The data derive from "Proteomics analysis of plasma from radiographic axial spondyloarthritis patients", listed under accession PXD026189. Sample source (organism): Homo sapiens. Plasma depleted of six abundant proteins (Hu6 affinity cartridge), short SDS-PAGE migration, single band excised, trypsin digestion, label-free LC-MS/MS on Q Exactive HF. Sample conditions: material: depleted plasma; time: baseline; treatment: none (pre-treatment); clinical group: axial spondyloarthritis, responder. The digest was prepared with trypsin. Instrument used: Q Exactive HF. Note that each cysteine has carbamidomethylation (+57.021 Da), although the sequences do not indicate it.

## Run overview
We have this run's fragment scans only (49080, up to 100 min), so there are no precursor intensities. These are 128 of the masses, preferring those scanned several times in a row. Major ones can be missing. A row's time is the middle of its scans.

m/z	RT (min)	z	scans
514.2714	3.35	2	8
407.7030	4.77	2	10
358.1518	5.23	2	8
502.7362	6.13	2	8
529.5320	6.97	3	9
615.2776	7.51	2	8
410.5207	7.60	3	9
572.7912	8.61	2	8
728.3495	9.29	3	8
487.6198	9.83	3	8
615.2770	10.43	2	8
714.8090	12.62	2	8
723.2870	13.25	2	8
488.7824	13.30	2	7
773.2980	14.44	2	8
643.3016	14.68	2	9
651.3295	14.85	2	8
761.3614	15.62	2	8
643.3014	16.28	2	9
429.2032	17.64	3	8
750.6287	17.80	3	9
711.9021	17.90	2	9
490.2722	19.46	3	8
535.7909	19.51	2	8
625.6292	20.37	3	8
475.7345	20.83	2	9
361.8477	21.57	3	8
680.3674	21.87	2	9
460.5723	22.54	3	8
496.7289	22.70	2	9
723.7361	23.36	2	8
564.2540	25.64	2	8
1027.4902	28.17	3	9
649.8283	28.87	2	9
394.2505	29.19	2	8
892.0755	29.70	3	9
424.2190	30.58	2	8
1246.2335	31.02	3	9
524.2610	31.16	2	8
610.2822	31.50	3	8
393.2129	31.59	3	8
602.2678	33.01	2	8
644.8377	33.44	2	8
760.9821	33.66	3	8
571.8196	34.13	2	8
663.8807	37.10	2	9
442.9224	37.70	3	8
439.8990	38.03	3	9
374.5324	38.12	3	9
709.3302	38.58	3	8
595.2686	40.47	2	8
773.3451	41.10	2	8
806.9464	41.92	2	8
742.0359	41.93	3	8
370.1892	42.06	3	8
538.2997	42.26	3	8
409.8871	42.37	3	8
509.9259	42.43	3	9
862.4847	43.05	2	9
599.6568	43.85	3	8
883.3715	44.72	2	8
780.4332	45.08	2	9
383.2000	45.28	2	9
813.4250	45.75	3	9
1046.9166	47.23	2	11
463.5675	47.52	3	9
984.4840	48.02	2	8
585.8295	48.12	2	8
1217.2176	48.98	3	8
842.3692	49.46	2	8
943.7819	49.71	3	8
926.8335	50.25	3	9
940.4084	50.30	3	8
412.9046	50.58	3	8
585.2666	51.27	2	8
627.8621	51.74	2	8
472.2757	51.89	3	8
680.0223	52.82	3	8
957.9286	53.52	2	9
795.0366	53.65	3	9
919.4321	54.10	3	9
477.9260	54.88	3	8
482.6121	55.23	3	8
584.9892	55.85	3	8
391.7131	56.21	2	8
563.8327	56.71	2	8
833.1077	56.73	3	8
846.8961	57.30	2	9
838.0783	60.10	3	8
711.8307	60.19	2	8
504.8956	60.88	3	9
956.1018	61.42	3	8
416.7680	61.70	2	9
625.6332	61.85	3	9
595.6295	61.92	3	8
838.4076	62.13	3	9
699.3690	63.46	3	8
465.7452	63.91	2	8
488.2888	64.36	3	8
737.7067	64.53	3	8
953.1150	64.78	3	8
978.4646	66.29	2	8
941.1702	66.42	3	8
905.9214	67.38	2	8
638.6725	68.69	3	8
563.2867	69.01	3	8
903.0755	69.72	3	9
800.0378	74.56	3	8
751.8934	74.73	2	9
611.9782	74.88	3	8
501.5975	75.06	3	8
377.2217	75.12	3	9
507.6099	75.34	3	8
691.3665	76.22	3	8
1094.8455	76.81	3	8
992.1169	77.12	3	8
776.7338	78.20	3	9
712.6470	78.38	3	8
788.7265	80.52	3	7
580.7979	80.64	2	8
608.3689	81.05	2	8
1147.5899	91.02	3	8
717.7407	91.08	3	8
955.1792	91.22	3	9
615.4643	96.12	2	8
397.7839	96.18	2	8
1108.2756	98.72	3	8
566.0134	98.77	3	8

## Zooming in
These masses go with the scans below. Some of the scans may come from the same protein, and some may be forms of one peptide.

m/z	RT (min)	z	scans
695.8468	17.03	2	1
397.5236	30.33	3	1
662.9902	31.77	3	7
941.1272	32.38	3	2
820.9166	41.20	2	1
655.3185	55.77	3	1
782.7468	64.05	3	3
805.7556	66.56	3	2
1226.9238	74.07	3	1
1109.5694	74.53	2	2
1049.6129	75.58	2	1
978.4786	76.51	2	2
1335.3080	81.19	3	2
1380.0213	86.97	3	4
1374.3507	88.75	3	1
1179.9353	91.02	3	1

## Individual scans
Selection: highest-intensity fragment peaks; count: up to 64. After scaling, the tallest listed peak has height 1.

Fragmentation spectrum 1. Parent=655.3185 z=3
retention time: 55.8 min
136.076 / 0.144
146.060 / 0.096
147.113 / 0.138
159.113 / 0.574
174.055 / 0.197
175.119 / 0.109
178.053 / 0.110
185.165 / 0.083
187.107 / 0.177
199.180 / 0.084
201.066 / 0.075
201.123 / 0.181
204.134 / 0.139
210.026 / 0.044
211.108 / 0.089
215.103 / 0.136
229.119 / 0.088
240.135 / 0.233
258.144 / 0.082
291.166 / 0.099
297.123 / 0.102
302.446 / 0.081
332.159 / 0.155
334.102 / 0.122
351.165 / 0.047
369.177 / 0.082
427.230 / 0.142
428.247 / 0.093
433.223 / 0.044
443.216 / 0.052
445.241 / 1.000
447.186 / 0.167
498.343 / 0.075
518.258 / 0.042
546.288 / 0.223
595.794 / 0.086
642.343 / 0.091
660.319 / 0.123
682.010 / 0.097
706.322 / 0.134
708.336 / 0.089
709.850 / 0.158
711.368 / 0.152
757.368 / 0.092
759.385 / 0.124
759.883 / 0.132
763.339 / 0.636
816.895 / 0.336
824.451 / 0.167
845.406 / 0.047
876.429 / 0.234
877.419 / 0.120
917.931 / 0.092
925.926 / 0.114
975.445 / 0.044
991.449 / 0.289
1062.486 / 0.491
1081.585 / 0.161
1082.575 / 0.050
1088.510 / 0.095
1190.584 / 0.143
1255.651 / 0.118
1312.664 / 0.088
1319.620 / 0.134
Proposed peptides:
#1 IW(+31.99)DVVEKADIGCTPGSGK (fairly high)
Source protein: Complement C3 (C3, P01024)
What each peak is:
136.076 / 0.144 <unassigned>
146.060 / 0.096 <unassigned>
147.113 / 0.138 <y1>
159.113 / 0.574 <unassigned>
174.055 / 0.197 <unassigned>
175.119 / 0.109 <unassigned>
178.053 / 0.110 <unassigned>
185.165 / 0.083 <unassigned>
187.107 / 0.177 <y2-NH3>
199.180 / 0.084 <unassigned>
201.066 / 0.075 <unassigned>
201.123 / 0.181 <VE-CO internal>
204.134 / 0.139 <y2>
210.026 / 0.044 <unassigned>
211.108 / 0.089 <VE-H2O internal>
215.103 / 0.136 <DV internal>
229.119 / 0.088 <VE internal>
240.135 / 0.233 <EK-H2O internal>
258.144 / 0.082 <EK internal>
291.166 / 0.099 <y3>
297.123 / 0.102 <unassigned>
302.446 / 0.081 <unassigned>
332.159 / 0.155 <b2>
334.102 / 0.122 <W(+31.99)D internal>
351.165 / 0.047 <unassigned>
369.177 / 0.082 <unassigned>
427.230 / 0.142 <y5-H2O>
428.247 / 0.093 <VEKA internal>
433.223 / 0.044 <unassigned>
443.216 / 0.052 <b7-NH3++>
445.241 / 1.000 <y5>
447.186 / 0.167 <b3>
498.343 / 0.075 <unassigned>
518.258 / 0.042 <unassigned>
546.288 / 0.223 <y6>
595.794 / 0.086 <y12++>
642.343 / 0.091 <unassigned>
660.319 / 0.123 <y13++>
682.010 / 0.097 <unassigned>
706.322 / 0.134 <y7>
708.336 / 0.089 <unassigned>
709.850 / 0.158 <y14++>
711.368 / 0.152 <unassigned>
757.368 / 0.092 <unassigned>
759.385 / 0.124 <y15++>
759.883 / 0.132 <y15++ isotope>
763.339 / 0.636 <y8>
816.895 / 0.336 <y16++>
824.451 / 0.167 <unassigned>
845.406 / 0.047 <unassigned>
876.429 / 0.234 <y9>
877.419 / 0.120 <unassigned>
917.931 / 0.092 <unassigned>
925.926 / 0.114 <y17++>
975.445 / 0.044 <unassigned>
991.449 / 0.289 <y10>
1062.486 / 0.491 <y11>
1081.585 / 0.161 <unassigned>
1082.575 / 0.050 <unassigned>
1088.510 / 0.095 <unassigned>
1190.584 / 0.143 <y12>
1255.651 / 0.118 <unassigned>
1312.664 / 0.088 <unassigned>
1319.620 / 0.134 <y13>

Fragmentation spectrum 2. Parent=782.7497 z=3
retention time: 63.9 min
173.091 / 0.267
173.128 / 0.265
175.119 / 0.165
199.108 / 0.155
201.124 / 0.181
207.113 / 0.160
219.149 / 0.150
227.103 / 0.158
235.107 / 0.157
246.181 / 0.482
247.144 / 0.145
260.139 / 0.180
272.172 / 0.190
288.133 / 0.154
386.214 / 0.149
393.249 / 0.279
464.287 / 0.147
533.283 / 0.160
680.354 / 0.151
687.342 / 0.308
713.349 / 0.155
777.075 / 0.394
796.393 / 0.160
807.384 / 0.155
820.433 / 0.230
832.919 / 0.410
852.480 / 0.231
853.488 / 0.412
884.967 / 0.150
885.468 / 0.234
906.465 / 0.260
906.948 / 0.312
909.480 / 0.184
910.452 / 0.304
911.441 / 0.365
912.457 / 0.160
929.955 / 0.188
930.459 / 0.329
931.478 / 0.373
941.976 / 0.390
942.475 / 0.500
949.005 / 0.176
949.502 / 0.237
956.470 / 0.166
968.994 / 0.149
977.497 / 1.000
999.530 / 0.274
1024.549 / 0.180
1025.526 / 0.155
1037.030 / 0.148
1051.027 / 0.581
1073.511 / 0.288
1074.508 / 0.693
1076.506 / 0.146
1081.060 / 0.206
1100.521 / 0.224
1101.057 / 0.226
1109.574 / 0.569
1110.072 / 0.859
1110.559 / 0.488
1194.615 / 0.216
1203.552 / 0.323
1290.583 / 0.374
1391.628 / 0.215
Proposed peptides:
#1 KGYTQQ(+0.98)LAFRQPSSAFAAFVK (medium)
#2 KGYTQ(+0.98)QLAFRQPSSAFAAFVK (very low)
#3 KGYTQQLAFRQ(+0.98)PSSAFAAFVK (very low)
The peaks do not settle the modification site.
Source protein: Complement C3 (C3, P01024)
What each peak is (first sequence):
173.091 / 0.267 <unassigned>
173.128 / 0.265 <unassigned>
175.119 / 0.165 <unassigned>
199.108 / 0.155 <unassigned>
201.124 / 0.181 <unassigned>
207.113 / 0.160 <unassigned>
219.149 / 0.150 <unassigned>
227.103 / 0.158 <unassigned>
235.107 / 0.157 <unassigned>
246.181 / 0.482 <y2>
247.144 / 0.145 <unassigned>
260.139 / 0.180 <unassigned>
272.172 / 0.190 <unassigned>
288.133 / 0.154 <unassigned>
386.214 / 0.149 <unassigned>
393.249 / 0.279 <y3>
464.287 / 0.147 <y4>
533.283 / 0.160 <unassigned>
680.354 / 0.151 <unassigned>
687.342 / 0.308 <unassigned>
713.349 / 0.155 <unassigned>
777.075 / 0.394 <parent-NH3+++>
796.393 / 0.160 <unassigned>
807.384 / 0.155 <unassigned>
820.433 / 0.230 <b7>
832.919 / 0.410 <b15++>
852.480 / 0.231 <unassigned>
853.488 / 0.412 <unassigned>
884.967 / 0.150 <y16++>
885.468 / 0.234 <y16++ isotope>
906.465 / 0.260 <b16++>
906.948 / 0.312 <unassigned>
909.480 / 0.184 <y9-H2O>
910.452 / 0.304 <unassigned>
911.441 / 0.365 <unassigned>
912.457 / 0.160 <unassigned>
929.955 / 0.188 <unassigned>
930.459 / 0.329 <unassigned>
931.478 / 0.373 <unassigned>
941.976 / 0.390 <b17++>
942.475 / 0.500 <b17++ isotope>
949.005 / 0.176 <y17++>
949.502 / 0.237 <y17++ isotope>
956.470 / 0.166 <unassigned>
968.994 / 0.149 <b18-NH3++>
977.497 / 1.000 <b18++>
999.530 / 0.274 <y18++>
1024.549 / 0.180 <y10>
1025.526 / 0.155 <unassigned>
1037.030 / 0.148 <unassigned>
1051.027 / 0.581 <b19++>
1073.511 / 0.288 <unassigned>
1074.508 / 0.693 <unassigned>
1076.506 / 0.146 <unassigned>
1081.060 / 0.206 <y19++>
1100.521 / 0.224 <unassigned>
1101.057 / 0.226 <y20-NH3++>
1109.574 / 0.569 <y20++>
1110.072 / 0.859 <y20++ isotope>
1110.559 / 0.488 <unassigned>
1194.615 / 0.216 <b10>
1203.552 / 0.323 <unassigned>
1290.583 / 0.374 <unassigned>
1391.628 / 0.215 <unassigned>

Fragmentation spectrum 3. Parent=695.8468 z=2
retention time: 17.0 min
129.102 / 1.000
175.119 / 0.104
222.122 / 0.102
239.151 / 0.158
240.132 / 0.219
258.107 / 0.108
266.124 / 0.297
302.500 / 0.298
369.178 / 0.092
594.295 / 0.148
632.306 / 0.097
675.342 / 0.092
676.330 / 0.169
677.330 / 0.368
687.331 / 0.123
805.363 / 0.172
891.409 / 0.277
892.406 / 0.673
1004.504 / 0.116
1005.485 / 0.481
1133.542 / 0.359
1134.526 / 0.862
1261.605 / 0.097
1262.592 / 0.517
Proposed peptides:
#1 KQELSEAEQ(+0.98)ATR (fairly high)
Source protein: Complement C3 (C3, P01024)
What each peak is:
129.102 / 1.000 <unassigned>
175.119 / 0.104 <y1>
222.122 / 0.102 <unassigned>
239.151 / 0.158 <b2-H2O>
240.132 / 0.219 <b2-NH3>
258.107 / 0.108 <QE internal>
266.124 / 0.297 <unassigned>
302.500 / 0.298 <unassigned>
369.178 / 0.092 <b3-NH3>
594.295 / 0.148 <unassigned>
632.306 / 0.097 <unassigned>
675.342 / 0.092 <unassigned>
676.330 / 0.169 <y6>
677.330 / 0.368 <unassigned>
687.331 / 0.123 <parent-NH3++>
805.363 / 0.172 <y7>
891.409 / 0.277 <unassigned>
892.406 / 0.673 <y8>
1004.504 / 0.116 <unassigned>
1005.485 / 0.481 <y9>
1133.542 / 0.359 <unassigned>
1134.526 / 0.862 <y10>
1261.605 / 0.097 <unassigned>
1262.592 / 0.517 <y11>

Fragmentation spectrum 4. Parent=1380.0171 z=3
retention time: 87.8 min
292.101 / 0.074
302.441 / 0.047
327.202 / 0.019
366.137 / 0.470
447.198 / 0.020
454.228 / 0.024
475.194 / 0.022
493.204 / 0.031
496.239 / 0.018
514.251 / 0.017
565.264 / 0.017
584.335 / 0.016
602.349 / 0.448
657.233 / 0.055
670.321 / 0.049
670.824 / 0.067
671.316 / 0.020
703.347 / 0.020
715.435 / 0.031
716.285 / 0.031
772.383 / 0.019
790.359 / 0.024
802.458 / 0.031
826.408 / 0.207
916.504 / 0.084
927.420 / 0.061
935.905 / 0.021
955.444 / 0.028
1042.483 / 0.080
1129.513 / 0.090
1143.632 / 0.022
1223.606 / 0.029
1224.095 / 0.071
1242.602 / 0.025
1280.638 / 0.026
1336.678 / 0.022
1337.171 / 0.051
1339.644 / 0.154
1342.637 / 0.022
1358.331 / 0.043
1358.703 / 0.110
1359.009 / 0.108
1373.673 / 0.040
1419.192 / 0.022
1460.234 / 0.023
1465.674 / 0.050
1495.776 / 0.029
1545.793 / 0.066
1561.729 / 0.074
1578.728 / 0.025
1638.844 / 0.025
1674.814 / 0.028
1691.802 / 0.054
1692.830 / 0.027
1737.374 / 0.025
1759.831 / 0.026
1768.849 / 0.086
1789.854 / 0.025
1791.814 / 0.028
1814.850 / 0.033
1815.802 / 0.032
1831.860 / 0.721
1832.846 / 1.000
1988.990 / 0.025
Proposed peptides:
#1 NN(+0.98)NEKDM(+15.99)ALTAFVLISLQ(+0.98)EAKDICEEQVNSLPGSITK (very low)
#2 N(+0.98)NNEKDM(+15.99)ALTAFVLISLQEAKDICEEQVNSLPGSITK as its M+1 isotope (very low)
#3 NNN(+0.98)EKDM(+15.99)ALTAFVLISLQ(+0.98)EAKDICEEQVNSLPGSITK (very low)
#4 N(+0.98)NNEKDM(+15.99)ALTAFVLISLQ(+0.98)EAKDICEEQVNSLPGSITK (very low)
Source protein: Complement C3 (C3, P01024)
What each peak is (first sequence):
292.101 / 0.074 <unassigned>
302.441 / 0.047 <unassigned>
327.202 / 0.019 <unassigned>
366.137 / 0.470 <unassigned>
447.198 / 0.020 <unassigned>
454.228 / 0.024 <unassigned>
475.194 / 0.022 <unassigned>
493.204 / 0.031 <unassigned>
496.239 / 0.018 <unassigned>
514.251 / 0.017 <unassigned>
565.264 / 0.017 <unassigned>
584.335 / 0.016 <y6-H2O>
602.349 / 0.448 <y6>
657.233 / 0.055 <unassigned>
670.321 / 0.049 <unassigned>
670.824 / 0.067 <unassigned>
671.316 / 0.020 <unassigned>
703.347 / 0.020 <unassigned>
715.435 / 0.031 <y7>
716.285 / 0.031 <b6>
772.383 / 0.019 <y14-H2O++>
790.359 / 0.024 <unassigned>
802.458 / 0.031 <y8>
826.408 / 0.207 <unassigned>
916.504 / 0.084 <y9>
927.420 / 0.061 <unassigned>
935.905 / 0.021 <unassigned>
955.444 / 0.028 <unassigned>
1042.483 / 0.080 <unassigned>
1129.513 / 0.090 <unassigned>
1143.632 / 0.022 <y11>
1223.606 / 0.029 <b22-H2O++>
1224.095 / 0.071 <y22++>
1242.602 / 0.025 <unassigned>
1280.638 / 0.026 <y23++>
1336.678 / 0.022 <unassigned>
1337.171 / 0.051 <y24++>
1339.644 / 0.154 <unassigned>
1342.637 / 0.022 <unassigned>
1358.331 / 0.043 <unassigned>
1358.703 / 0.110 <unassigned>
1359.009 / 0.108 <unassigned>
1373.673 / 0.040 <unassigned>
1419.192 / 0.022 <unassigned>
1460.234 / 0.023 <y26++>
1465.674 / 0.050 <b13>
1495.776 / 0.029 <y27++>
1545.793 / 0.066 <unassigned>
1561.729 / 0.074 <y14>
1578.728 / 0.025 <b14>
1638.844 / 0.025 <unassigned>
1674.814 / 0.028 <y15>
1691.802 / 0.054 <b15>
1692.830 / 0.027 <unassigned>
1737.374 / 0.025 <unassigned>
1759.831 / 0.026 <b31-H2O++>
1768.849 / 0.086 <b31++>
1789.854 / 0.025 <y16>
1791.814 / 0.028 <unassigned>
1814.850 / 0.033 <unassigned>
1815.802 / 0.032 <unassigned>
1831.860 / 0.721 <unassigned>
1832.846 / 1.000 <unassigned>
1988.990 / 0.025 <y18>

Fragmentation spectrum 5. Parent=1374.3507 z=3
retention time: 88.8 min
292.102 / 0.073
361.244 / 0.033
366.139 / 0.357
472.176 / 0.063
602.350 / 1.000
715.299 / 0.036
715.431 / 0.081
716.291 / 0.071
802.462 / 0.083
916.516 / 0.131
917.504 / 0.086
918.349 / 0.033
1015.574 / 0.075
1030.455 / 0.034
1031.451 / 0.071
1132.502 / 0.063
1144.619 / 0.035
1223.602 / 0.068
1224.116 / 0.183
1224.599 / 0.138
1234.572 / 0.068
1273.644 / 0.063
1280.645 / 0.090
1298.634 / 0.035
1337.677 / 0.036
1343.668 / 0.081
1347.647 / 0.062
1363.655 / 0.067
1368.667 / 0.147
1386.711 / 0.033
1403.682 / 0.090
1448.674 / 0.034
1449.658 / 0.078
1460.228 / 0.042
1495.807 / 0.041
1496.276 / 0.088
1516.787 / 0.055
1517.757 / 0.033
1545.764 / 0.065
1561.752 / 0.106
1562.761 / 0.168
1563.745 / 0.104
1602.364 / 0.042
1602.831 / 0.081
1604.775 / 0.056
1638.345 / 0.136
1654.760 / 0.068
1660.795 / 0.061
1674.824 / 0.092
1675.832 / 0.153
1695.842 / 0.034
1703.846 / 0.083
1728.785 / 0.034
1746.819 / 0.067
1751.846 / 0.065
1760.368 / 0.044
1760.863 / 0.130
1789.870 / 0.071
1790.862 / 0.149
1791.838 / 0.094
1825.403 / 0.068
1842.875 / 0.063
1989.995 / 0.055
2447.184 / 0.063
Proposed peptides:
#1 NNNEKDMALTAFVLISLQEAKDICEEQ(+0.98)VNSLPGSITK (low)
Source protein: Complement C3 (C3, P01024), if the peptide is right
What each peak is:
292.102 / 0.073 <unassigned>
361.244 / 0.033 <y3>
366.139 / 0.357 <unassigned>
472.176 / 0.063 <b4>
602.350 / 1.000 <y6>
715.299 / 0.036 <b6>
715.431 / 0.081 <y7>
716.291 / 0.071 <unassigned>
802.462 / 0.083 <y8>
916.516 / 0.131 <y9>
917.504 / 0.086 <unassigned>
918.349 / 0.033 <unassigned>
1015.574 / 0.075 <y10>
1030.455 / 0.034 <b9>
1031.451 / 0.071 <unassigned>
1132.502 / 0.063 <unassigned>
1144.619 / 0.035 <y11>
1223.602 / 0.068 <b22++>
1224.116 / 0.183 <y22++>
1224.599 / 0.138 <unassigned>
1234.572 / 0.068 <unassigned>
1273.644 / 0.063 <y12>
1280.645 / 0.090 <y23++>
1298.634 / 0.035 <unassigned>
1337.677 / 0.036 <unassigned>
1343.668 / 0.081 <unassigned>
1347.647 / 0.062 <unassigned>
1363.655 / 0.067 <unassigned>
1368.667 / 0.147 <parent-NH3+++>
1386.711 / 0.033 <y25++>
1403.682 / 0.090 <unassigned>
1448.674 / 0.034 <b13>
1449.658 / 0.078 <unassigned>
1460.228 / 0.042 <y26++>
1495.807 / 0.041 <unassigned>
1496.276 / 0.088 <unassigned>
1516.787 / 0.055 <unassigned>
1517.757 / 0.033 <unassigned>
1545.764 / 0.065 <unassigned>
1561.752 / 0.106 <b14>
1562.761 / 0.168 <y14>
1563.745 / 0.104 <unassigned>
1602.364 / 0.042 <unassigned>
1602.831 / 0.081 <y29++>
1604.775 / 0.056 <unassigned>
1638.345 / 0.136 <y30++>
1654.760 / 0.068 <unassigned>
1660.795 / 0.061 <unassigned>
1674.824 / 0.092 <b15>
1675.832 / 0.153 <y15>
1695.842 / 0.034 <unassigned>
1703.846 / 0.083 <y31++>
1728.785 / 0.034 <unassigned>
1746.819 / 0.067 <unassigned>
1751.846 / 0.065 <b31-NH3++>
1760.368 / 0.044 <b31++>
1760.863 / 0.130 <b31++ isotope>
1789.870 / 0.071 <unassigned>
1790.862 / 0.149 <y16>
1791.838 / 0.094 <unassigned>
1825.403 / 0.068 <y33++>
1842.875 / 0.063 <unassigned>
1989.995 / 0.055 <y18>
2447.184 / 0.063 <y22>

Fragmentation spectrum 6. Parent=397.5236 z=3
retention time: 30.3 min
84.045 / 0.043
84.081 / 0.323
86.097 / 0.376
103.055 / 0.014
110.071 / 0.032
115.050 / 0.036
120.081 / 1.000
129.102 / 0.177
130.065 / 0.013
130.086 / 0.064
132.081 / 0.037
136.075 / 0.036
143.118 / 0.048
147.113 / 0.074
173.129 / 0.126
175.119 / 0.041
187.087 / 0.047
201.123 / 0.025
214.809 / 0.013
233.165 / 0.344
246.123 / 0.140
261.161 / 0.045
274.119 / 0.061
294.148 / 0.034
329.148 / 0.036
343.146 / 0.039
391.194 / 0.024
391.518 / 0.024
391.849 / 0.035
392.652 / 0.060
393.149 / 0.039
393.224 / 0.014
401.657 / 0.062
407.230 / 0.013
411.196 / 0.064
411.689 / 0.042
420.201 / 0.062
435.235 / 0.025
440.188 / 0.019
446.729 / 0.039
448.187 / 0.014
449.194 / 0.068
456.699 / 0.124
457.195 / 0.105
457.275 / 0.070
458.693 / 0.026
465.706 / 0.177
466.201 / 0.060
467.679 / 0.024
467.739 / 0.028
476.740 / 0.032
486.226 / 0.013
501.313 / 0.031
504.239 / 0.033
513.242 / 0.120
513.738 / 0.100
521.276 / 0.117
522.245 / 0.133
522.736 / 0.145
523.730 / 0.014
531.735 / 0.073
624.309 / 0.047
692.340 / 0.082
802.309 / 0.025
Proposed peptides: no peptide assigned

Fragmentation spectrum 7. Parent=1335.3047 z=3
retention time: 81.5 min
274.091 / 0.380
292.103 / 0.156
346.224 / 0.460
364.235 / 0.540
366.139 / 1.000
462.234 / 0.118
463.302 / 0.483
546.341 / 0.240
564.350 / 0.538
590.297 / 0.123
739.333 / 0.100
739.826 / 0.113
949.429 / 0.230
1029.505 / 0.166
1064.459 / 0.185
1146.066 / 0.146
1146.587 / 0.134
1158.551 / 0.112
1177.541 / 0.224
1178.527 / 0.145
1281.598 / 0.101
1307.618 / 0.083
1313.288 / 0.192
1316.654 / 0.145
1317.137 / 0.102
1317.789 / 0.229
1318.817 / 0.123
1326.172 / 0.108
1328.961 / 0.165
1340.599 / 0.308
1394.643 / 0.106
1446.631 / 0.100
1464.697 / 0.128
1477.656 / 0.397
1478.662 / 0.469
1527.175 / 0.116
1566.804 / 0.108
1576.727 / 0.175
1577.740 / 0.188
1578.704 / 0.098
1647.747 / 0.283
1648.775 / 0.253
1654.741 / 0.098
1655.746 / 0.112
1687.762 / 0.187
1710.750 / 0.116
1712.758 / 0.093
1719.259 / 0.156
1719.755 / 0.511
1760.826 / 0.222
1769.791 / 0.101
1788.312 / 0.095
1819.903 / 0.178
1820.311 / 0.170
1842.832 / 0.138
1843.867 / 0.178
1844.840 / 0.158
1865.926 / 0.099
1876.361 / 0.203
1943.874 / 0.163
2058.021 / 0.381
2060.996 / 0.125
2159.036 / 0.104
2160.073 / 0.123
Proposed peptides: no confident match

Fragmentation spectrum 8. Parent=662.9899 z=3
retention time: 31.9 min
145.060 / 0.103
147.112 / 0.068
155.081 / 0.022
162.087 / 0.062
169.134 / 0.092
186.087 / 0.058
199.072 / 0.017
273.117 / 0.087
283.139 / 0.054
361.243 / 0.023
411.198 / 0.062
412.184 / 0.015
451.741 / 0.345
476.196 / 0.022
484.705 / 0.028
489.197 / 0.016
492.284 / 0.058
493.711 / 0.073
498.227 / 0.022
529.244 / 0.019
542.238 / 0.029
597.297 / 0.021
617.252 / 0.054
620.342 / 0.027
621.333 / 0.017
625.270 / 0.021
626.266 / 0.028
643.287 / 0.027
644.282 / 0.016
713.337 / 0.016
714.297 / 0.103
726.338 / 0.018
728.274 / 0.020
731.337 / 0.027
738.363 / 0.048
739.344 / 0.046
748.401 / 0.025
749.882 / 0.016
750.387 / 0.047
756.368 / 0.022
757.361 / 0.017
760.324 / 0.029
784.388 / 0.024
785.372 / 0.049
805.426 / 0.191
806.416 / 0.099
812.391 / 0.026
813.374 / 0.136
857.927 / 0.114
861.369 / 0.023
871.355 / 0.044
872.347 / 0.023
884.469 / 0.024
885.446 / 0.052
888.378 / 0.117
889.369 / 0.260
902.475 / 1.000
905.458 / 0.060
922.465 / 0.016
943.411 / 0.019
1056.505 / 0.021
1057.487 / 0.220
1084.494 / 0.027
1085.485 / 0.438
Proposed peptides:
#1 SGQSEDRQ(+0.98)PVPGQQMTLK (fairly high)
Source protein: Complement C3 (C3, P01024)
What each peak is:
145.060 / 0.103 <b2>
147.112 / 0.068 <y1>
155.081 / 0.022 <PG internal>
162.087 / 0.062 <unassigned>
169.134 / 0.092 <unassigned>
186.087 / 0.058 <GQ internal>
199.072 / 0.017 <unassigned>
273.117 / 0.087 <b3>
283.139 / 0.054 <PGQ internal>
361.243 / 0.023 <y3>
411.198 / 0.062 <PGQQ internal>
412.184 / 0.015 <unassigned>
451.741 / 0.345 <y8++>
476.196 / 0.022 <unassigned>
484.705 / 0.028 <b9-H2O++>
489.197 / 0.016 <b5>
492.284 / 0.058 <y4>
493.711 / 0.073 <b9++>
498.227 / 0.022 <DRQ(+0.98)P internal>
529.244 / 0.019 <unassigned>
542.238 / 0.029 <PGQQM internal>
597.297 / 0.021 <unassigned>
617.252 / 0.054 <unassigned>
620.342 / 0.027 <y5>
621.333 / 0.017 <unassigned>
625.270 / 0.021 <unassigned>
626.266 / 0.028 <unassigned>
643.287 / 0.027 <PGQQMT internal>
644.282 / 0.016 <unassigned>
713.337 / 0.016 <unassigned>
714.297 / 0.103 <unassigned>
726.338 / 0.018 <unassigned>
728.274 / 0.020 <unassigned>
731.337 / 0.027 <unassigned>
738.363 / 0.048 <unassigned>
739.344 / 0.046 <b14-H2O++>
748.401 / 0.025 <y6>
749.882 / 0.016 <y13++>
750.387 / 0.047 <unassigned>
756.368 / 0.022 <unassigned>
757.361 / 0.017 <unassigned>
760.324 / 0.029 <b7>
784.388 / 0.024 <unassigned>
785.372 / 0.049 <unassigned>
805.426 / 0.191 <y7>
806.416 / 0.099 <unassigned>
812.391 / 0.026 <unassigned>
813.374 / 0.136 <unassigned>
857.927 / 0.114 <y15++>
861.369 / 0.023 <a8>
871.355 / 0.044 <b8-H2O>
872.347 / 0.023 <b8-NH3>
884.469 / 0.024 <y8-H2O>
885.446 / 0.052 <y8-NH3>
888.378 / 0.117 <unassigned>
889.369 / 0.260 <b8>
902.475 / 1.000 <y8>
905.458 / 0.060 <unassigned>
922.465 / 0.016 <unassigned>
943.411 / 0.019 <unassigned>
1056.505 / 0.021 <unassigned>
1057.487 / 0.220 <a10>
1084.494 / 0.027 <unassigned>
1085.485 / 0.438 <b10>

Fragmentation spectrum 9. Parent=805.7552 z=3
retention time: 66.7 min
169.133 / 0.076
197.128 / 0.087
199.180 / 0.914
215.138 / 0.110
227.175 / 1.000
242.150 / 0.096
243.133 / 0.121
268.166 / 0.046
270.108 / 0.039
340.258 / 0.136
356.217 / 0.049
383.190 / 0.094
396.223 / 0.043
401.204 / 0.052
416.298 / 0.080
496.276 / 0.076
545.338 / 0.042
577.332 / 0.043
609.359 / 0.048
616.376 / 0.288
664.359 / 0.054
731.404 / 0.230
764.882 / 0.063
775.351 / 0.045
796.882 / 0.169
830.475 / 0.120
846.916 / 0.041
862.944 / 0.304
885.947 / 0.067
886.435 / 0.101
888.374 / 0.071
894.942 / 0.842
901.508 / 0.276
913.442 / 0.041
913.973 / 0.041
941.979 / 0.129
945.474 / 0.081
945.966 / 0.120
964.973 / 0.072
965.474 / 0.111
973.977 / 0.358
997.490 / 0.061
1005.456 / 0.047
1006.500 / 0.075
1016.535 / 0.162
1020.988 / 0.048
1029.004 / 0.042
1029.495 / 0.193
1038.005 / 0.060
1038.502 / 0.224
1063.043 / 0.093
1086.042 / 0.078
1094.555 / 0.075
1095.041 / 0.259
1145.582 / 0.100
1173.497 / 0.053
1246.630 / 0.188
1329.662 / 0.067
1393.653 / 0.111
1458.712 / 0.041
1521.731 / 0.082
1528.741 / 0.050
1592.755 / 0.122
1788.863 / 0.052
Proposed peptides:
#1 ILLQ(+0.98)GTPVAQM(+15.99)TEDAVDAERLK (fairly high)
#2 ILLQGTPVAQM(+15.99)TEDAVDAERLK as its M+1 isotope (very low)
Either deamidation, or the instrument picked a heavier isotope.
Source protein: Complement C3 (C3, P01024)
What each peak is (first sequence):
169.133 / 0.076 <PV-CO internal>
197.128 / 0.087 <PV internal>
199.180 / 0.914 <a2>
215.138 / 0.110 <LQ(+0.98)-CO internal>
227.175 / 1.000 <b2>
242.150 / 0.096 <unassigned>
243.133 / 0.121 <LQ(+0.98) internal>
268.166 / 0.046 <PVA internal>
270.108 / 0.039 <unassigned>
340.258 / 0.136 <b3>
356.217 / 0.049 <LLQ(+0.98) internal>
383.190 / 0.094 <unassigned>
396.223 / 0.043 <PVAQ internal>
401.204 / 0.052 <LQ(+0.98)GT internal>
416.298 / 0.080 <y3>
496.276 / 0.076 <unassigned>
545.338 / 0.042 <y4>
577.332 / 0.043 <unassigned>
609.359 / 0.048 <b6-H2O>
616.376 / 0.288 <y5>
664.359 / 0.054 <unassigned>
731.404 / 0.230 <y6>
764.882 / 0.063 <y14-CH4SO++>
775.351 / 0.045 <unassigned>
796.882 / 0.169 <y14++>
830.475 / 0.120 <y7>
846.916 / 0.041 <unassigned>
862.944 / 0.304 <y16-CH4SO++>
885.947 / 0.067 <unassigned>
886.435 / 0.101 <y16-NH3++>
888.374 / 0.071 <unassigned>
894.942 / 0.842 <y16++>
901.508 / 0.276 <y8>
913.442 / 0.041 <unassigned>
913.973 / 0.041 <unassigned>
941.979 / 0.129 <y18-CH4SO++>
945.474 / 0.081 <y17++>
945.966 / 0.120 <unassigned>
964.973 / 0.072 <y18-H2O++>
965.474 / 0.111 <y18-H2O++ isotope>
973.977 / 0.358 <y18++>
997.490 / 0.061 <unassigned>
1005.456 / 0.047 <unassigned>
1006.500 / 0.075 <y19-CH4SO++>
1016.535 / 0.162 <y9>
1020.988 / 0.048 <unassigned>
1029.004 / 0.042 <unassigned>
1029.495 / 0.193 <y19-H2O++>
1038.005 / 0.060 <unassigned>
1038.502 / 0.224 <y19++>
1063.043 / 0.093 <y20-CH4SO++>
1086.042 / 0.078 <y20-H2O++>
1094.555 / 0.075 <unassigned>
1095.041 / 0.259 <y20++>
1145.582 / 0.100 <y10>
1173.497 / 0.053 <unassigned>
1246.630 / 0.188 <y11>
1329.662 / 0.067 <y12-CH4SO>
1393.653 / 0.111 <y12>
1458.712 / 0.041 <unassigned>
1521.731 / 0.082 <y13>
1528.741 / 0.050 <unassigned>
1592.755 / 0.122 <y14>
1788.863 / 0.052 <y16>

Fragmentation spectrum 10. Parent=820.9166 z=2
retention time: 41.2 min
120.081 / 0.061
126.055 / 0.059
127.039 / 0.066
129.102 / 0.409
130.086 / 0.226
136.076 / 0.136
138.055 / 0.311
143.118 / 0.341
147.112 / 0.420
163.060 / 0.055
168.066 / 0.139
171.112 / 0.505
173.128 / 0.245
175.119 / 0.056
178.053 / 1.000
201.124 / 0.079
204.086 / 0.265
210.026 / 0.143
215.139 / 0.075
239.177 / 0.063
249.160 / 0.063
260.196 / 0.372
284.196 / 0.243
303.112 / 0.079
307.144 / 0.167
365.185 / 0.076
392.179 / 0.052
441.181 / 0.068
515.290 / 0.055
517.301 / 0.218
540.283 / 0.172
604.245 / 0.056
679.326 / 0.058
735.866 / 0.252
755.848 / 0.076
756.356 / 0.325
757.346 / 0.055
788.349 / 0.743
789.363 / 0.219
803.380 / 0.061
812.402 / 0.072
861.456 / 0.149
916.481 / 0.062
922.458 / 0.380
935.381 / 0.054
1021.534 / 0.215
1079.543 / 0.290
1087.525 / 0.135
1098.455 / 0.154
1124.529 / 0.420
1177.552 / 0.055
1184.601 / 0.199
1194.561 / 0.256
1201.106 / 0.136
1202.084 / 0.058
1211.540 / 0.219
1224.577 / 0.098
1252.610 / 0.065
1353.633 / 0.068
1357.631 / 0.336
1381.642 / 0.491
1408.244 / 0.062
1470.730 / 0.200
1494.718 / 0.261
Proposed peptides:
#1 AVLYN(+0.98)YRQN(+0.98)QELK (medium)
#2 AVLYN(+0.98)YRQ(+0.98)NQELK (very low)
The peaks do not settle the modification site.
Source protein: Complement C3 (C3, P01024)
What each peak is (first sequence):
120.081 / 0.061 <unassigned>
126.055 / 0.059 <unassigned>
127.039 / 0.066 <unassigned>
129.102 / 0.409 <y1-H2O>
130.086 / 0.226 <y1-NH3>
136.076 / 0.136 <immonium Y>
138.055 / 0.311 <unassigned>
143.118 / 0.341 <a2>
147.112 / 0.420 <y1>
163.060 / 0.055 <unassigned>
168.066 / 0.139 <unassigned>
171.112 / 0.505 <b2>
173.128 / 0.245 <unassigned>
175.119 / 0.056 <unassigned>
178.053 / 1.000 <unassigned>
201.124 / 0.079 <unassigned>
204.086 / 0.265 <unassigned>
210.026 / 0.143 <unassigned>
215.139 / 0.075 <unassigned>
239.177 / 0.063 <unassigned>
249.160 / 0.063 <unassigned>
260.196 / 0.372 <y2>
284.196 / 0.243 <b3>
303.112 / 0.079 <unassigned>
307.144 / 0.167 <unassigned>
365.185 / 0.076 <unassigned>
392.179 / 0.052 <LYN(+0.98) internal>
441.181 / 0.068 <unassigned>
515.290 / 0.055 <unassigned>
517.301 / 0.218 <y4>
540.283 / 0.172 <y8++>
604.245 / 0.056 <unassigned>
679.326 / 0.058 <y10++>
735.866 / 0.252 <y11++>
755.848 / 0.076 <unassigned>
756.356 / 0.325 <unassigned>
757.346 / 0.055 <unassigned>
788.349 / 0.743 <unassigned>
789.363 / 0.219 <unassigned>
803.380 / 0.061 <unassigned>
812.402 / 0.072 <parent-NH3++>
861.456 / 0.149 <unassigned>
916.481 / 0.062 <y7>
922.458 / 0.380 <unassigned>
935.381 / 0.054 <unassigned>
1021.534 / 0.215 <unassigned>
1079.543 / 0.290 <y8>
1087.525 / 0.135 <unassigned>
1098.455 / 0.154 <unassigned>
1124.529 / 0.420 <b9>
1177.552 / 0.055 <y9-NH3>
1184.601 / 0.199 <unassigned>
1194.561 / 0.256 <y9>
1201.106 / 0.136 <unassigned>
1202.084 / 0.058 <unassigned>
1211.540 / 0.219 <unassigned>
1224.577 / 0.098 <unassigned>
1252.610 / 0.065 <b10>
1353.633 / 0.068 <a11>
1357.631 / 0.336 <y10>
1381.642 / 0.491 <b11>
1408.244 / 0.062 <unassigned>
1470.730 / 0.200 <y11>
1494.718 / 0.261 <b12>

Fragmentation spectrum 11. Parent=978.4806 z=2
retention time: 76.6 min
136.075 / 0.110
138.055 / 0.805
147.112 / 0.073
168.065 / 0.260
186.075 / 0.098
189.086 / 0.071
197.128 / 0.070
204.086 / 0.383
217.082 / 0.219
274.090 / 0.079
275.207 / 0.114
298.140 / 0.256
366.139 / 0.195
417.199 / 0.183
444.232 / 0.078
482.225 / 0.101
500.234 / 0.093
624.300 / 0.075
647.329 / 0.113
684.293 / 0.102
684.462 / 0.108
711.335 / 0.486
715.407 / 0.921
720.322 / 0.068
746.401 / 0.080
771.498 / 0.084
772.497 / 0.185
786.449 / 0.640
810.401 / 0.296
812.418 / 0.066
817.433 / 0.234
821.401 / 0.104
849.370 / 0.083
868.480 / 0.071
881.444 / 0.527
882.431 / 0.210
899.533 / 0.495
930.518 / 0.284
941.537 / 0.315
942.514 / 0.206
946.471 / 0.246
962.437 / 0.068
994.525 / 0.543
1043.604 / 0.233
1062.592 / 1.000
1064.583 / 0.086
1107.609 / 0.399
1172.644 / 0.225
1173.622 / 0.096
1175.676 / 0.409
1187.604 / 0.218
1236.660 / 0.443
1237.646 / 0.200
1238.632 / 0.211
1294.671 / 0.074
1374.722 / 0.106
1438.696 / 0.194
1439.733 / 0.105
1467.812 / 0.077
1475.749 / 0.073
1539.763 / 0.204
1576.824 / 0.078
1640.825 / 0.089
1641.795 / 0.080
Proposed peptides:
#1 DSITTW(+15.99)EILAVSM(+15.99)SDKK (fairly high)
Source protein: Complement C3 (C3, P01024)
What each peak is:
136.075 / 0.110 <unassigned>
138.055 / 0.805 <unassigned>
147.112 / 0.073 <y1>
168.065 / 0.260 <unassigned>
186.075 / 0.098 <unassigned>
189.086 / 0.071 <unassigned>
197.128 / 0.070 <unassigned>
204.086 / 0.383 <unassigned>
217.082 / 0.219 <unassigned>
274.090 / 0.079 <unassigned>
275.207 / 0.114 <y2>
298.140 / 0.256 <b3-H2O>
366.139 / 0.195 <unassigned>
417.199 / 0.183 <b4>
444.232 / 0.078 <unassigned>
482.225 / 0.101 <unassigned>
500.234 / 0.093 <b5-H2O>
624.300 / 0.075 <y5>
647.329 / 0.113 <unassigned>
684.293 / 0.102 <unassigned>
684.462 / 0.108 <unassigned>
711.335 / 0.486 <y6>
715.407 / 0.921 <unassigned>
720.322 / 0.068 <b6>
746.401 / 0.080 <y7-CH4SO>
771.498 / 0.084 <unassigned>
772.497 / 0.185 <unassigned>
786.449 / 0.640 <unassigned>
810.401 / 0.296 <y7>
812.418 / 0.066 <unassigned>
817.433 / 0.234 <unassigned>
821.401 / 0.104 <unassigned>
849.370 / 0.083 <b7>
868.480 / 0.071 <unassigned>
881.444 / 0.527 <y8>
882.431 / 0.210 <unassigned>
899.533 / 0.495 <unassigned>
930.518 / 0.284 <unassigned>
941.537 / 0.315 <unassigned>
942.514 / 0.206 <unassigned>
946.471 / 0.246 <unassigned>
962.437 / 0.068 <b8>
994.525 / 0.543 <y9>
1043.604 / 0.233 <y10-CH4SO>
1062.592 / 1.000 <unassigned>
1064.583 / 0.086 <unassigned>
1107.609 / 0.399 <y10>
1172.644 / 0.225 <unassigned>
1173.622 / 0.096 <unassigned>
1175.676 / 0.409 <unassigned>
1187.604 / 0.218 <unassigned>
1236.660 / 0.443 <y11>
1237.646 / 0.200 <unassigned>
1238.632 / 0.211 <unassigned>
1294.671 / 0.074 <unassigned>
1374.722 / 0.106 <y12-CH4SO>
1438.696 / 0.194 <y12>
1439.733 / 0.105 <unassigned>
1467.812 / 0.077 <unassigned>
1475.749 / 0.073 <unassigned>
1539.763 / 0.204 <y13>
1576.824 / 0.078 <y14-CH4SO>
1640.825 / 0.089 <y14>
1641.795 / 0.080 <unassigned>

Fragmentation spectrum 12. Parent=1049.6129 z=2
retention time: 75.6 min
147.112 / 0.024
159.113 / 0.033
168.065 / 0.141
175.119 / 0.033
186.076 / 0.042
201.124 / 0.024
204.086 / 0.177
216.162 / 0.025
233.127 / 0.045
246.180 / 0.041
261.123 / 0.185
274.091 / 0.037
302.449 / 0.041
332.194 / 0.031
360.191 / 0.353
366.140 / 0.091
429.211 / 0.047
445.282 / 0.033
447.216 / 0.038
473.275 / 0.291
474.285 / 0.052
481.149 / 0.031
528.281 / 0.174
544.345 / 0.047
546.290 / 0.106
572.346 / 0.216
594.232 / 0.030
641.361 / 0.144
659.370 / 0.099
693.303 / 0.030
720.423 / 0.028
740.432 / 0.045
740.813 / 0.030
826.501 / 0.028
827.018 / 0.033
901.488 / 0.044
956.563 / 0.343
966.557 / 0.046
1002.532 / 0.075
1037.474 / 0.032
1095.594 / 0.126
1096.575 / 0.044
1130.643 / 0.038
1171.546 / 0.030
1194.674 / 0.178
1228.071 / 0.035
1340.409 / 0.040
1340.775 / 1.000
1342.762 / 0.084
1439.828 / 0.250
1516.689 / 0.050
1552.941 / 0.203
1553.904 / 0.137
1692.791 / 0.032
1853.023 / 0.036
Proposed peptides:
#1 SVPYVIVPLKTGLQEVEVK (high)
Source protein: Complement C3 (C3, P01024)
What each peak is:
147.112 / 0.024 <y1>
159.113 / 0.033 <a2>
168.065 / 0.141 <unassigned>
175.119 / 0.033 <unassigned>
186.076 / 0.042 <unassigned>
201.124 / 0.024 <unassigned>
204.086 / 0.177 <unassigned>
216.162 / 0.025 <unassigned>
233.127 / 0.045 <PY-CO internal>
246.180 / 0.041 <y2>
261.123 / 0.185 <PY internal>
274.091 / 0.037 <unassigned>
302.449 / 0.041 <unassigned>
332.194 / 0.031 <unassigned>
360.191 / 0.353 <VPY internal>
366.140 / 0.091 <unassigned>
429.211 / 0.047 <b4-H2O>
445.282 / 0.033 <unassigned>
447.216 / 0.038 <b4>
473.275 / 0.291 <PYVI internal>
474.285 / 0.052 <y4>
481.149 / 0.031 <unassigned>
528.281 / 0.174 <b5-H2O>
544.345 / 0.047 <unassigned>
546.290 / 0.106 <b5>
572.346 / 0.216 <unassigned>
594.232 / 0.030 <unassigned>
641.361 / 0.144 <b6-H2O>
659.370 / 0.099 <b6>
693.303 / 0.030 <unassigned>
720.423 / 0.028 <y13++>
740.432 / 0.045 <b7-H2O>
740.813 / 0.030 <unassigned>
826.501 / 0.028 <y15++>
827.018 / 0.033 <unassigned>
901.488 / 0.044 <y8>
956.563 / 0.343 <y17++>
966.557 / 0.046 <unassigned>
1002.532 / 0.075 <y9>
1037.474 / 0.032 <unassigned>
1095.594 / 0.126 <unassigned>
1096.575 / 0.044 <unassigned>
1130.643 / 0.038 <y10>
1171.546 / 0.030 <unassigned>
1194.674 / 0.178 <unassigned>
1228.071 / 0.035 <unassigned>
1340.409 / 0.040 <unassigned>
1340.775 / 1.000 <y12>
1342.762 / 0.084 <unassigned>
1439.828 / 0.250 <y13>
1516.689 / 0.050 <unassigned>
1552.941 / 0.203 <y14>
1553.904 / 0.137 <unassigned>
1692.791 / 0.032 <unassigned>
1853.023 / 0.036 <b17>

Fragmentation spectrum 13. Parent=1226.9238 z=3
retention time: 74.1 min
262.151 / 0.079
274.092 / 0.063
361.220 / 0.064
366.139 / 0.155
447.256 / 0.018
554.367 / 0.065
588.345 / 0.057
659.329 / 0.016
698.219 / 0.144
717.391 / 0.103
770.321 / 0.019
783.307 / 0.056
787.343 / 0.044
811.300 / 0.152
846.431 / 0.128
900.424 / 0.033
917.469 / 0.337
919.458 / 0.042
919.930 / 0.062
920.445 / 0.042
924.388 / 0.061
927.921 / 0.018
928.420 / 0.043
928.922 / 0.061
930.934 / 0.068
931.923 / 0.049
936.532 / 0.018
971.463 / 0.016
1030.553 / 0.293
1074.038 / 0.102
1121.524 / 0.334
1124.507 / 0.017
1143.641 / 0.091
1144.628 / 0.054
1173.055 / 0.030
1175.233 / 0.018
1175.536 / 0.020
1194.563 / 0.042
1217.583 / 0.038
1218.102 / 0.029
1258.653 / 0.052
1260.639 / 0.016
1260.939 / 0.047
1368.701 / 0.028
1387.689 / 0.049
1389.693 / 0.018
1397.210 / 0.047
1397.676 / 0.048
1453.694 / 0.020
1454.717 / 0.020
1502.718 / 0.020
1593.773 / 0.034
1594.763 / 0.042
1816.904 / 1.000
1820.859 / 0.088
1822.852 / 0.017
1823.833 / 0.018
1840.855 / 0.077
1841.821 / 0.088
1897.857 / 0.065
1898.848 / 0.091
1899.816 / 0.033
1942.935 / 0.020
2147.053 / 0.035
Proposed peptides:
#1 SNLDEDIIAEENIVSRSEFPESWLWN(+0.98)VEDLK as its M+1 isotope (very low)
#2 SNLDEDIIAEENIVSRSEFPESWLWNVEDLK as its M+2 isotope (very low)
#3 SNLDEDIIAEEN(+0.98)IVSRSEFPESWLWNVEDLK as its M+1 isotope (very low)
Either deamidation, or the instrument picked a heavier isotope.
Source protein: Complement C3 (C3, P01024), if the peptide is right
What each peak is (first sequence):
262.151 / 0.079 <unassigned>
274.092 / 0.063 <unassigned>
361.220 / 0.064 <unassigned>
366.139 / 0.155 <unassigned>
447.256 / 0.018 <unassigned>
554.367 / 0.065 <unassigned>
588.345 / 0.057 <unassigned>
659.329 / 0.016 <unassigned>
698.219 / 0.144 <unassigned>
717.391 / 0.103 <unassigned>
770.321 / 0.019 <b7-NH3>
783.307 / 0.056 <unassigned>
787.343 / 0.044 <b7>
811.300 / 0.152 <unassigned>
846.431 / 0.128 <unassigned>
900.424 / 0.033 <b8>
917.469 / 0.337 <unassigned>
919.458 / 0.042 <unassigned>
919.930 / 0.062 <unassigned>
920.445 / 0.042 <unassigned>
924.388 / 0.061 <unassigned>
927.921 / 0.018 <unassigned>
928.420 / 0.043 <unassigned>
928.922 / 0.061 <unassigned>
930.934 / 0.068 <unassigned>
931.923 / 0.049 <y15-NH3++>
936.532 / 0.018 <unassigned>
971.463 / 0.016 <b9>
1030.553 / 0.293 <unassigned>
1074.038 / 0.102 <unassigned>
1121.524 / 0.334 <b20-NH3++>
1124.507 / 0.017 <unassigned>
1143.641 / 0.091 <unassigned>
1144.628 / 0.054 <unassigned>
1173.055 / 0.030 <unassigned>
1175.233 / 0.018 <unassigned>
1175.536 / 0.020 <unassigned>
1194.563 / 0.042 <b21++>
1217.583 / 0.038 <unassigned>
1218.102 / 0.029 <unassigned>
1258.653 / 0.052 <unassigned>
1260.639 / 0.016 <unassigned>
1260.939 / 0.047 <unassigned>
1368.701 / 0.028 <unassigned>
1387.689 / 0.049 <unassigned>
1389.693 / 0.018 <unassigned>
1397.210 / 0.047 <unassigned>
1397.676 / 0.048 <unassigned>
1453.694 / 0.020 <unassigned>
1454.717 / 0.020 <unassigned>
1502.718 / 0.020 <unassigned>
1593.773 / 0.034 <unassigned>
1594.763 / 0.042 <unassigned>
1816.904 / 1.000 <unassigned>
1820.859 / 0.088 <unassigned>
1822.852 / 0.017 <unassigned>
1823.833 / 0.018 <unassigned>
1840.855 / 0.077 <unassigned>
1841.821 / 0.088 <unassigned>
1897.857 / 0.065 <unassigned>
1898.848 / 0.091 <unassigned>
1899.816 / 0.033 <unassigned>
1942.935 / 0.020 <unassigned>
2147.053 / 0.035 <unassigned>

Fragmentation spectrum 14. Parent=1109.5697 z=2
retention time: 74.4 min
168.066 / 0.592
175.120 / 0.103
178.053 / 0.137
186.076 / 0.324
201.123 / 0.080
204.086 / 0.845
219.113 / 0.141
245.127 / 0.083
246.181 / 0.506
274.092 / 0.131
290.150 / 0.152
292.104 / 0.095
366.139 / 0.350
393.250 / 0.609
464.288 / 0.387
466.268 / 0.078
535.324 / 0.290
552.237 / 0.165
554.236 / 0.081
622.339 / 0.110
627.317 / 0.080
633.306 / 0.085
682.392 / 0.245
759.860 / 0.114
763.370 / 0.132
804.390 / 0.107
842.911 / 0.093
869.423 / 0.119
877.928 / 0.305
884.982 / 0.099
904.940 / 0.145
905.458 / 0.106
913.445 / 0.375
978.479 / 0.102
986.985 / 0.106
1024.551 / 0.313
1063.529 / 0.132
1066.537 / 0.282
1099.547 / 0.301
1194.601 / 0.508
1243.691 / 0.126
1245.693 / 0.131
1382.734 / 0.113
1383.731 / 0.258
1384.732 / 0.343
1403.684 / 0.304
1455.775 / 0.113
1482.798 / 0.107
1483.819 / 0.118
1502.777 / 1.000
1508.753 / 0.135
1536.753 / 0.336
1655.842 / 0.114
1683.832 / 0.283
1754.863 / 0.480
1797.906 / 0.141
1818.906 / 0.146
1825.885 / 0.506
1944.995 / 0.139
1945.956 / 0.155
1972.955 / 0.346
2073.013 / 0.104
Proposed peptides:
#1 GYTQQ(+0.98)LAFRQPSSAFAAFVK (medium)
#2 GYTQ(+0.98)QLAFRQPSSAFAAFVK (very low)
The peaks do not settle the modification site.
Source protein: Complement C3 (C3, P01024)
What each peak is (first sequence):
168.066 / 0.592 <unassigned>
175.120 / 0.103 <unassigned>
178.053 / 0.137 <unassigned>
186.076 / 0.324 <unassigned>
201.123 / 0.080 <unassigned>
204.086 / 0.845 <unassigned>
219.113 / 0.141 <AF internal>
245.127 / 0.083 <unassigned>
246.181 / 0.506 <y2>
274.092 / 0.131 <unassigned>
290.150 / 0.152 <AFA internal>
292.104 / 0.095 <unassigned>
366.139 / 0.350 <unassigned>
393.250 / 0.609 <y3>
464.288 / 0.387 <y4>
466.268 / 0.078 <unassigned>
535.324 / 0.290 <y5>
552.237 / 0.165 <unassigned>
554.236 / 0.081 <unassigned>
622.339 / 0.110 <unassigned>
627.317 / 0.080 <unassigned>
633.306 / 0.085 <unassigned>
682.392 / 0.245 <y6>
759.860 / 0.114 <b14-H2O++>
763.370 / 0.132 <b7>
804.390 / 0.107 <unassigned>
842.911 / 0.093 <unassigned>
869.423 / 0.119 <b16-NH3++>
877.928 / 0.305 <b16++>
884.982 / 0.099 <y16++>
904.940 / 0.145 <b17-NH3++>
905.458 / 0.106 <unassigned>
913.445 / 0.375 <b17++>
978.479 / 0.102 <b18-NH3++>
986.985 / 0.106 <b18++>
1024.551 / 0.313 <y10>
1063.529 / 0.132 <unassigned>
1066.537 / 0.282 <b9>
1099.547 / 0.301 <unassigned>
1194.601 / 0.508 <b10>
1243.691 / 0.126 <unassigned>
1245.693 / 0.131 <unassigned>
1382.734 / 0.113 <unassigned>
1383.731 / 0.258 <unassigned>
1384.732 / 0.343 <unassigned>
1403.684 / 0.304 <unassigned>
1455.775 / 0.113 <y13>
1482.798 / 0.107 <unassigned>
1483.819 / 0.118 <unassigned>
1502.777 / 1.000 <unassigned>
1508.753 / 0.135 <a14>
1536.753 / 0.336 <b14>
1655.842 / 0.114 <unassigned>
1683.832 / 0.283 <b15>
1754.863 / 0.480 <b16>
1797.906 / 0.141 <a17>
1818.906 / 0.146 <unassigned>
1825.885 / 0.506 <b17>
1944.995 / 0.139 <unassigned>
1945.956 / 0.155 <unassigned>
1972.955 / 0.346 <b18>
2073.013 / 0.104 <unassigned>

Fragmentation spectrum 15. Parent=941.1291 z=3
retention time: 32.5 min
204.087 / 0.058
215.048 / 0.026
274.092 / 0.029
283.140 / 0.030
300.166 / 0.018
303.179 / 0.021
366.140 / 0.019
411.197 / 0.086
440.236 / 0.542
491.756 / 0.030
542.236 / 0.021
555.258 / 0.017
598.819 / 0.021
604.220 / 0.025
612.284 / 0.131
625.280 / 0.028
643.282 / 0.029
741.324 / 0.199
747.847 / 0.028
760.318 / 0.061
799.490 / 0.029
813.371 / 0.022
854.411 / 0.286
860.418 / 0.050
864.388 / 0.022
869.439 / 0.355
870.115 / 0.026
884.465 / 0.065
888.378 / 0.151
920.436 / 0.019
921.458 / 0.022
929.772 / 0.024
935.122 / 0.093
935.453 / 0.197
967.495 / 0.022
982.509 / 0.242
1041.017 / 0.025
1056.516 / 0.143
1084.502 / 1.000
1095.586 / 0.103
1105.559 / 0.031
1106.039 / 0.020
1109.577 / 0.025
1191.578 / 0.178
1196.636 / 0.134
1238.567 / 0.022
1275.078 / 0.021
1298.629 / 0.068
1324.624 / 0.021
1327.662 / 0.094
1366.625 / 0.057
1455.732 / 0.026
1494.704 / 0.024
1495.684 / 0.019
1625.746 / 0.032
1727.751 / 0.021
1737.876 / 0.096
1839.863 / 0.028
Proposed peptides:
#1 SGQSEDRQPVPGQQMTLKIEGDHGAR (high)
Source protein: Complement C3 (C3, P01024)
What each peak is:
204.087 / 0.058 <unassigned>
215.048 / 0.026 <unassigned>
274.092 / 0.029 <unassigned>
283.140 / 0.030 <PGQ internal>
300.166 / 0.018 <unassigned>
303.179 / 0.021 <y3>
366.140 / 0.019 <unassigned>
411.197 / 0.086 <PGQQ internal>
440.236 / 0.542 <y4>
491.756 / 0.030 <y9++>
542.236 / 0.021 <PGQQM internal>
555.258 / 0.017 <y5>
598.819 / 0.021 <y11++>
604.220 / 0.025 <b6>
612.284 / 0.131 <y6>
625.280 / 0.028 <unassigned>
643.282 / 0.029 <PGQQMT internal>
741.324 / 0.199 <y7>
747.847 / 0.028 <b14++>
760.318 / 0.061 <b7>
799.490 / 0.029 <unassigned>
813.371 / 0.022 <b15++>
854.411 / 0.286 <y8>
860.418 / 0.050 <y16-H2O++>
864.388 / 0.022 <unassigned>
869.439 / 0.355 <y16++>
870.115 / 0.026 <unassigned>
884.465 / 0.065 <unassigned>
888.378 / 0.151 <b8>
920.436 / 0.019 <b17++>
921.458 / 0.022 <unassigned>
929.772 / 0.024 <unassigned>
935.122 / 0.093 <parent-H2O+++>
935.453 / 0.197 <parent-NH3+++>
967.495 / 0.022 <y18++>
982.509 / 0.242 <y9>
1041.017 / 0.025 <b19++>
1056.516 / 0.143 <unassigned>
1084.502 / 1.000 <b10>
1095.586 / 0.103 <y10>
1105.559 / 0.031 <b20++>
1106.039 / 0.020 <unassigned>
1109.577 / 0.025 <y20++>
1191.578 / 0.178 <b22++>
1196.636 / 0.134 <y11>
1238.567 / 0.022 <b12>
1275.078 / 0.021 <unassigned>
1298.629 / 0.068 <unassigned>
1324.624 / 0.021 <unassigned>
1327.662 / 0.094 <y12>
1366.625 / 0.057 <b13>
1455.732 / 0.026 <y13>
1494.704 / 0.024 <b14>
1495.684 / 0.019 <unassigned>
1625.746 / 0.032 <b15>
1727.751 / 0.021 <unassigned>
1737.876 / 0.096 <y16>
1839.863 / 0.028 <b17>

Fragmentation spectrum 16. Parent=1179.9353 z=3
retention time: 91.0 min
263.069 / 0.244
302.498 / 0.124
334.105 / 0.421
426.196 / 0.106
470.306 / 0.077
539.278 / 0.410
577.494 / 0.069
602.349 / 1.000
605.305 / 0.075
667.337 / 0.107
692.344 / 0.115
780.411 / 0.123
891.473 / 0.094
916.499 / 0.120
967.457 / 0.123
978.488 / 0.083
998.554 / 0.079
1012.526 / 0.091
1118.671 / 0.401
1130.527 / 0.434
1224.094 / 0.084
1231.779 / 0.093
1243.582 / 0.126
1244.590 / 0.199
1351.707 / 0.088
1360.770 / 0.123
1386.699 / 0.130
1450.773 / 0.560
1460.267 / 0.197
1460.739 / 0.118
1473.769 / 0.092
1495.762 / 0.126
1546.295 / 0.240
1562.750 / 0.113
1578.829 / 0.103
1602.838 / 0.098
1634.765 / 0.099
Proposed peptides:
#1 DM(+15.99)ALTAFVLISLQEAKDICEEQ(+0.98)VNSLPGSITK (low)
#2 DM(+15.99)ALTAFVLISLQ(+0.98)EAKDICEEQVNSLPGSITK (very low)
The peaks do not settle the modification site.
Source protein: Complement C3 (C3, P01024), if the peptide is right
What each peak is (first sequence):
263.069 / 0.244 <b2>
302.498 / 0.124 <unassigned>
334.105 / 0.421 <b3>
426.196 / 0.106 <unassigned>
470.306 / 0.077 <unassigned>
539.278 / 0.410 <unassigned>
577.494 / 0.069 <unassigned>
602.349 / 1.000 <y6>
605.305 / 0.075 <unassigned>
667.337 / 0.107 <unassigned>
692.344 / 0.115 <unassigned>
780.411 / 0.123 <unassigned>
891.473 / 0.094 <unassigned>
916.499 / 0.120 <y9>
967.457 / 0.123 <unassigned>
978.488 / 0.083 <b9>
998.554 / 0.079 <y10-NH3>
1012.526 / 0.091 <unassigned>
1118.671 / 0.401 <unassigned>
1130.527 / 0.434 <unassigned>
1224.094 / 0.084 <y22++>
1231.779 / 0.093 <unassigned>
1243.582 / 0.126 <unassigned>
1244.590 / 0.199 <unassigned>
1351.707 / 0.088 <unassigned>
1360.770 / 0.123 <unassigned>
1386.699 / 0.130 <y25++>
1450.773 / 0.560 <unassigned>
1460.267 / 0.197 <y26++>
1460.739 / 0.118 <unassigned>
1473.769 / 0.092 <unassigned>
1495.762 / 0.126 <y27++>
1546.295 / 0.240 <y28++>
1562.750 / 0.113 <y14>
1578.829 / 0.103 <unassigned>
1602.838 / 0.098 <y29++>
1634.765 / 0.099 <unassigned>

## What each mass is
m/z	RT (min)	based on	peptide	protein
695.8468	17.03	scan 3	KQELSEAEQ(+0.98)ATR	C3
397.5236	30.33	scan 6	not assigned	-
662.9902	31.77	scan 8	SGQSEDRQ(+0.98)PVPGQQMTLK	C3
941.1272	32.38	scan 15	SGQSEDRQPVPGQQMTLKIEGDHGAR	C3
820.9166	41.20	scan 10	AVLYN(+0.98)YRQN(+0.98)QELK (site uncertain)	C3
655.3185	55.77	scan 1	IW(+31.99)DVVEKADIGCTPGSGK	C3
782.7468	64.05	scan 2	KGYTQQ(+0.98)LAFRQPSSAFAAFVK (site uncertain)	C3
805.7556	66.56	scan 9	ILLQ(+0.98)GTPVAQM(+15.99)TEDAVDAERLK	C3
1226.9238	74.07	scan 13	SNLDEDIIAEENIVSRSEFPESWLWN(+0.98)VEDLK as its M+1 isotope (only a guess)	C3, if the peptide is right
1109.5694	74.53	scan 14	GYTQQ(+0.98)LAFRQPSSAFAAFVK (site uncertain)	C3
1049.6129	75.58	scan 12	SVPYVIVPLKTGLQEVEVK	C3
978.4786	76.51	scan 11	DSITTW(+15.99)EILAVSM(+15.99)SDKK	C3
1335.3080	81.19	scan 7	not assigned	-
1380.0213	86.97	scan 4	NN(+0.98)NEKDM(+15.99)ALTAFVLISLQ(+0.98)EAKDICEEQVNSLPGSITK (modification uncertain)	C3
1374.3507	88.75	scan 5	NNNEKDMALTAFVLISLQEAKDICEEQ(+0.98)VNSLPGSITK (uncertain)	C3, if the peptide is right
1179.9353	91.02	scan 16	DM(+15.99)ALTAFVLISLQEAKDICEEQ(+0.98)VNSLPGSITK (uncertain)	C3, if the peptide is right

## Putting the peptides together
- Scans 1, 2, 3, 4, 8, 9, 10, 11, 12, 14 and 15: 11 peptides of Complement C3 (C3, P01024). These scans cover residues 428-439, 567-592, 616-633, 797-813, 849-861, 895-913, 980-1001, 1051-1071 and 1135-1171 of its 1663 residues. Scans 5, 13 and 16 may belong here too.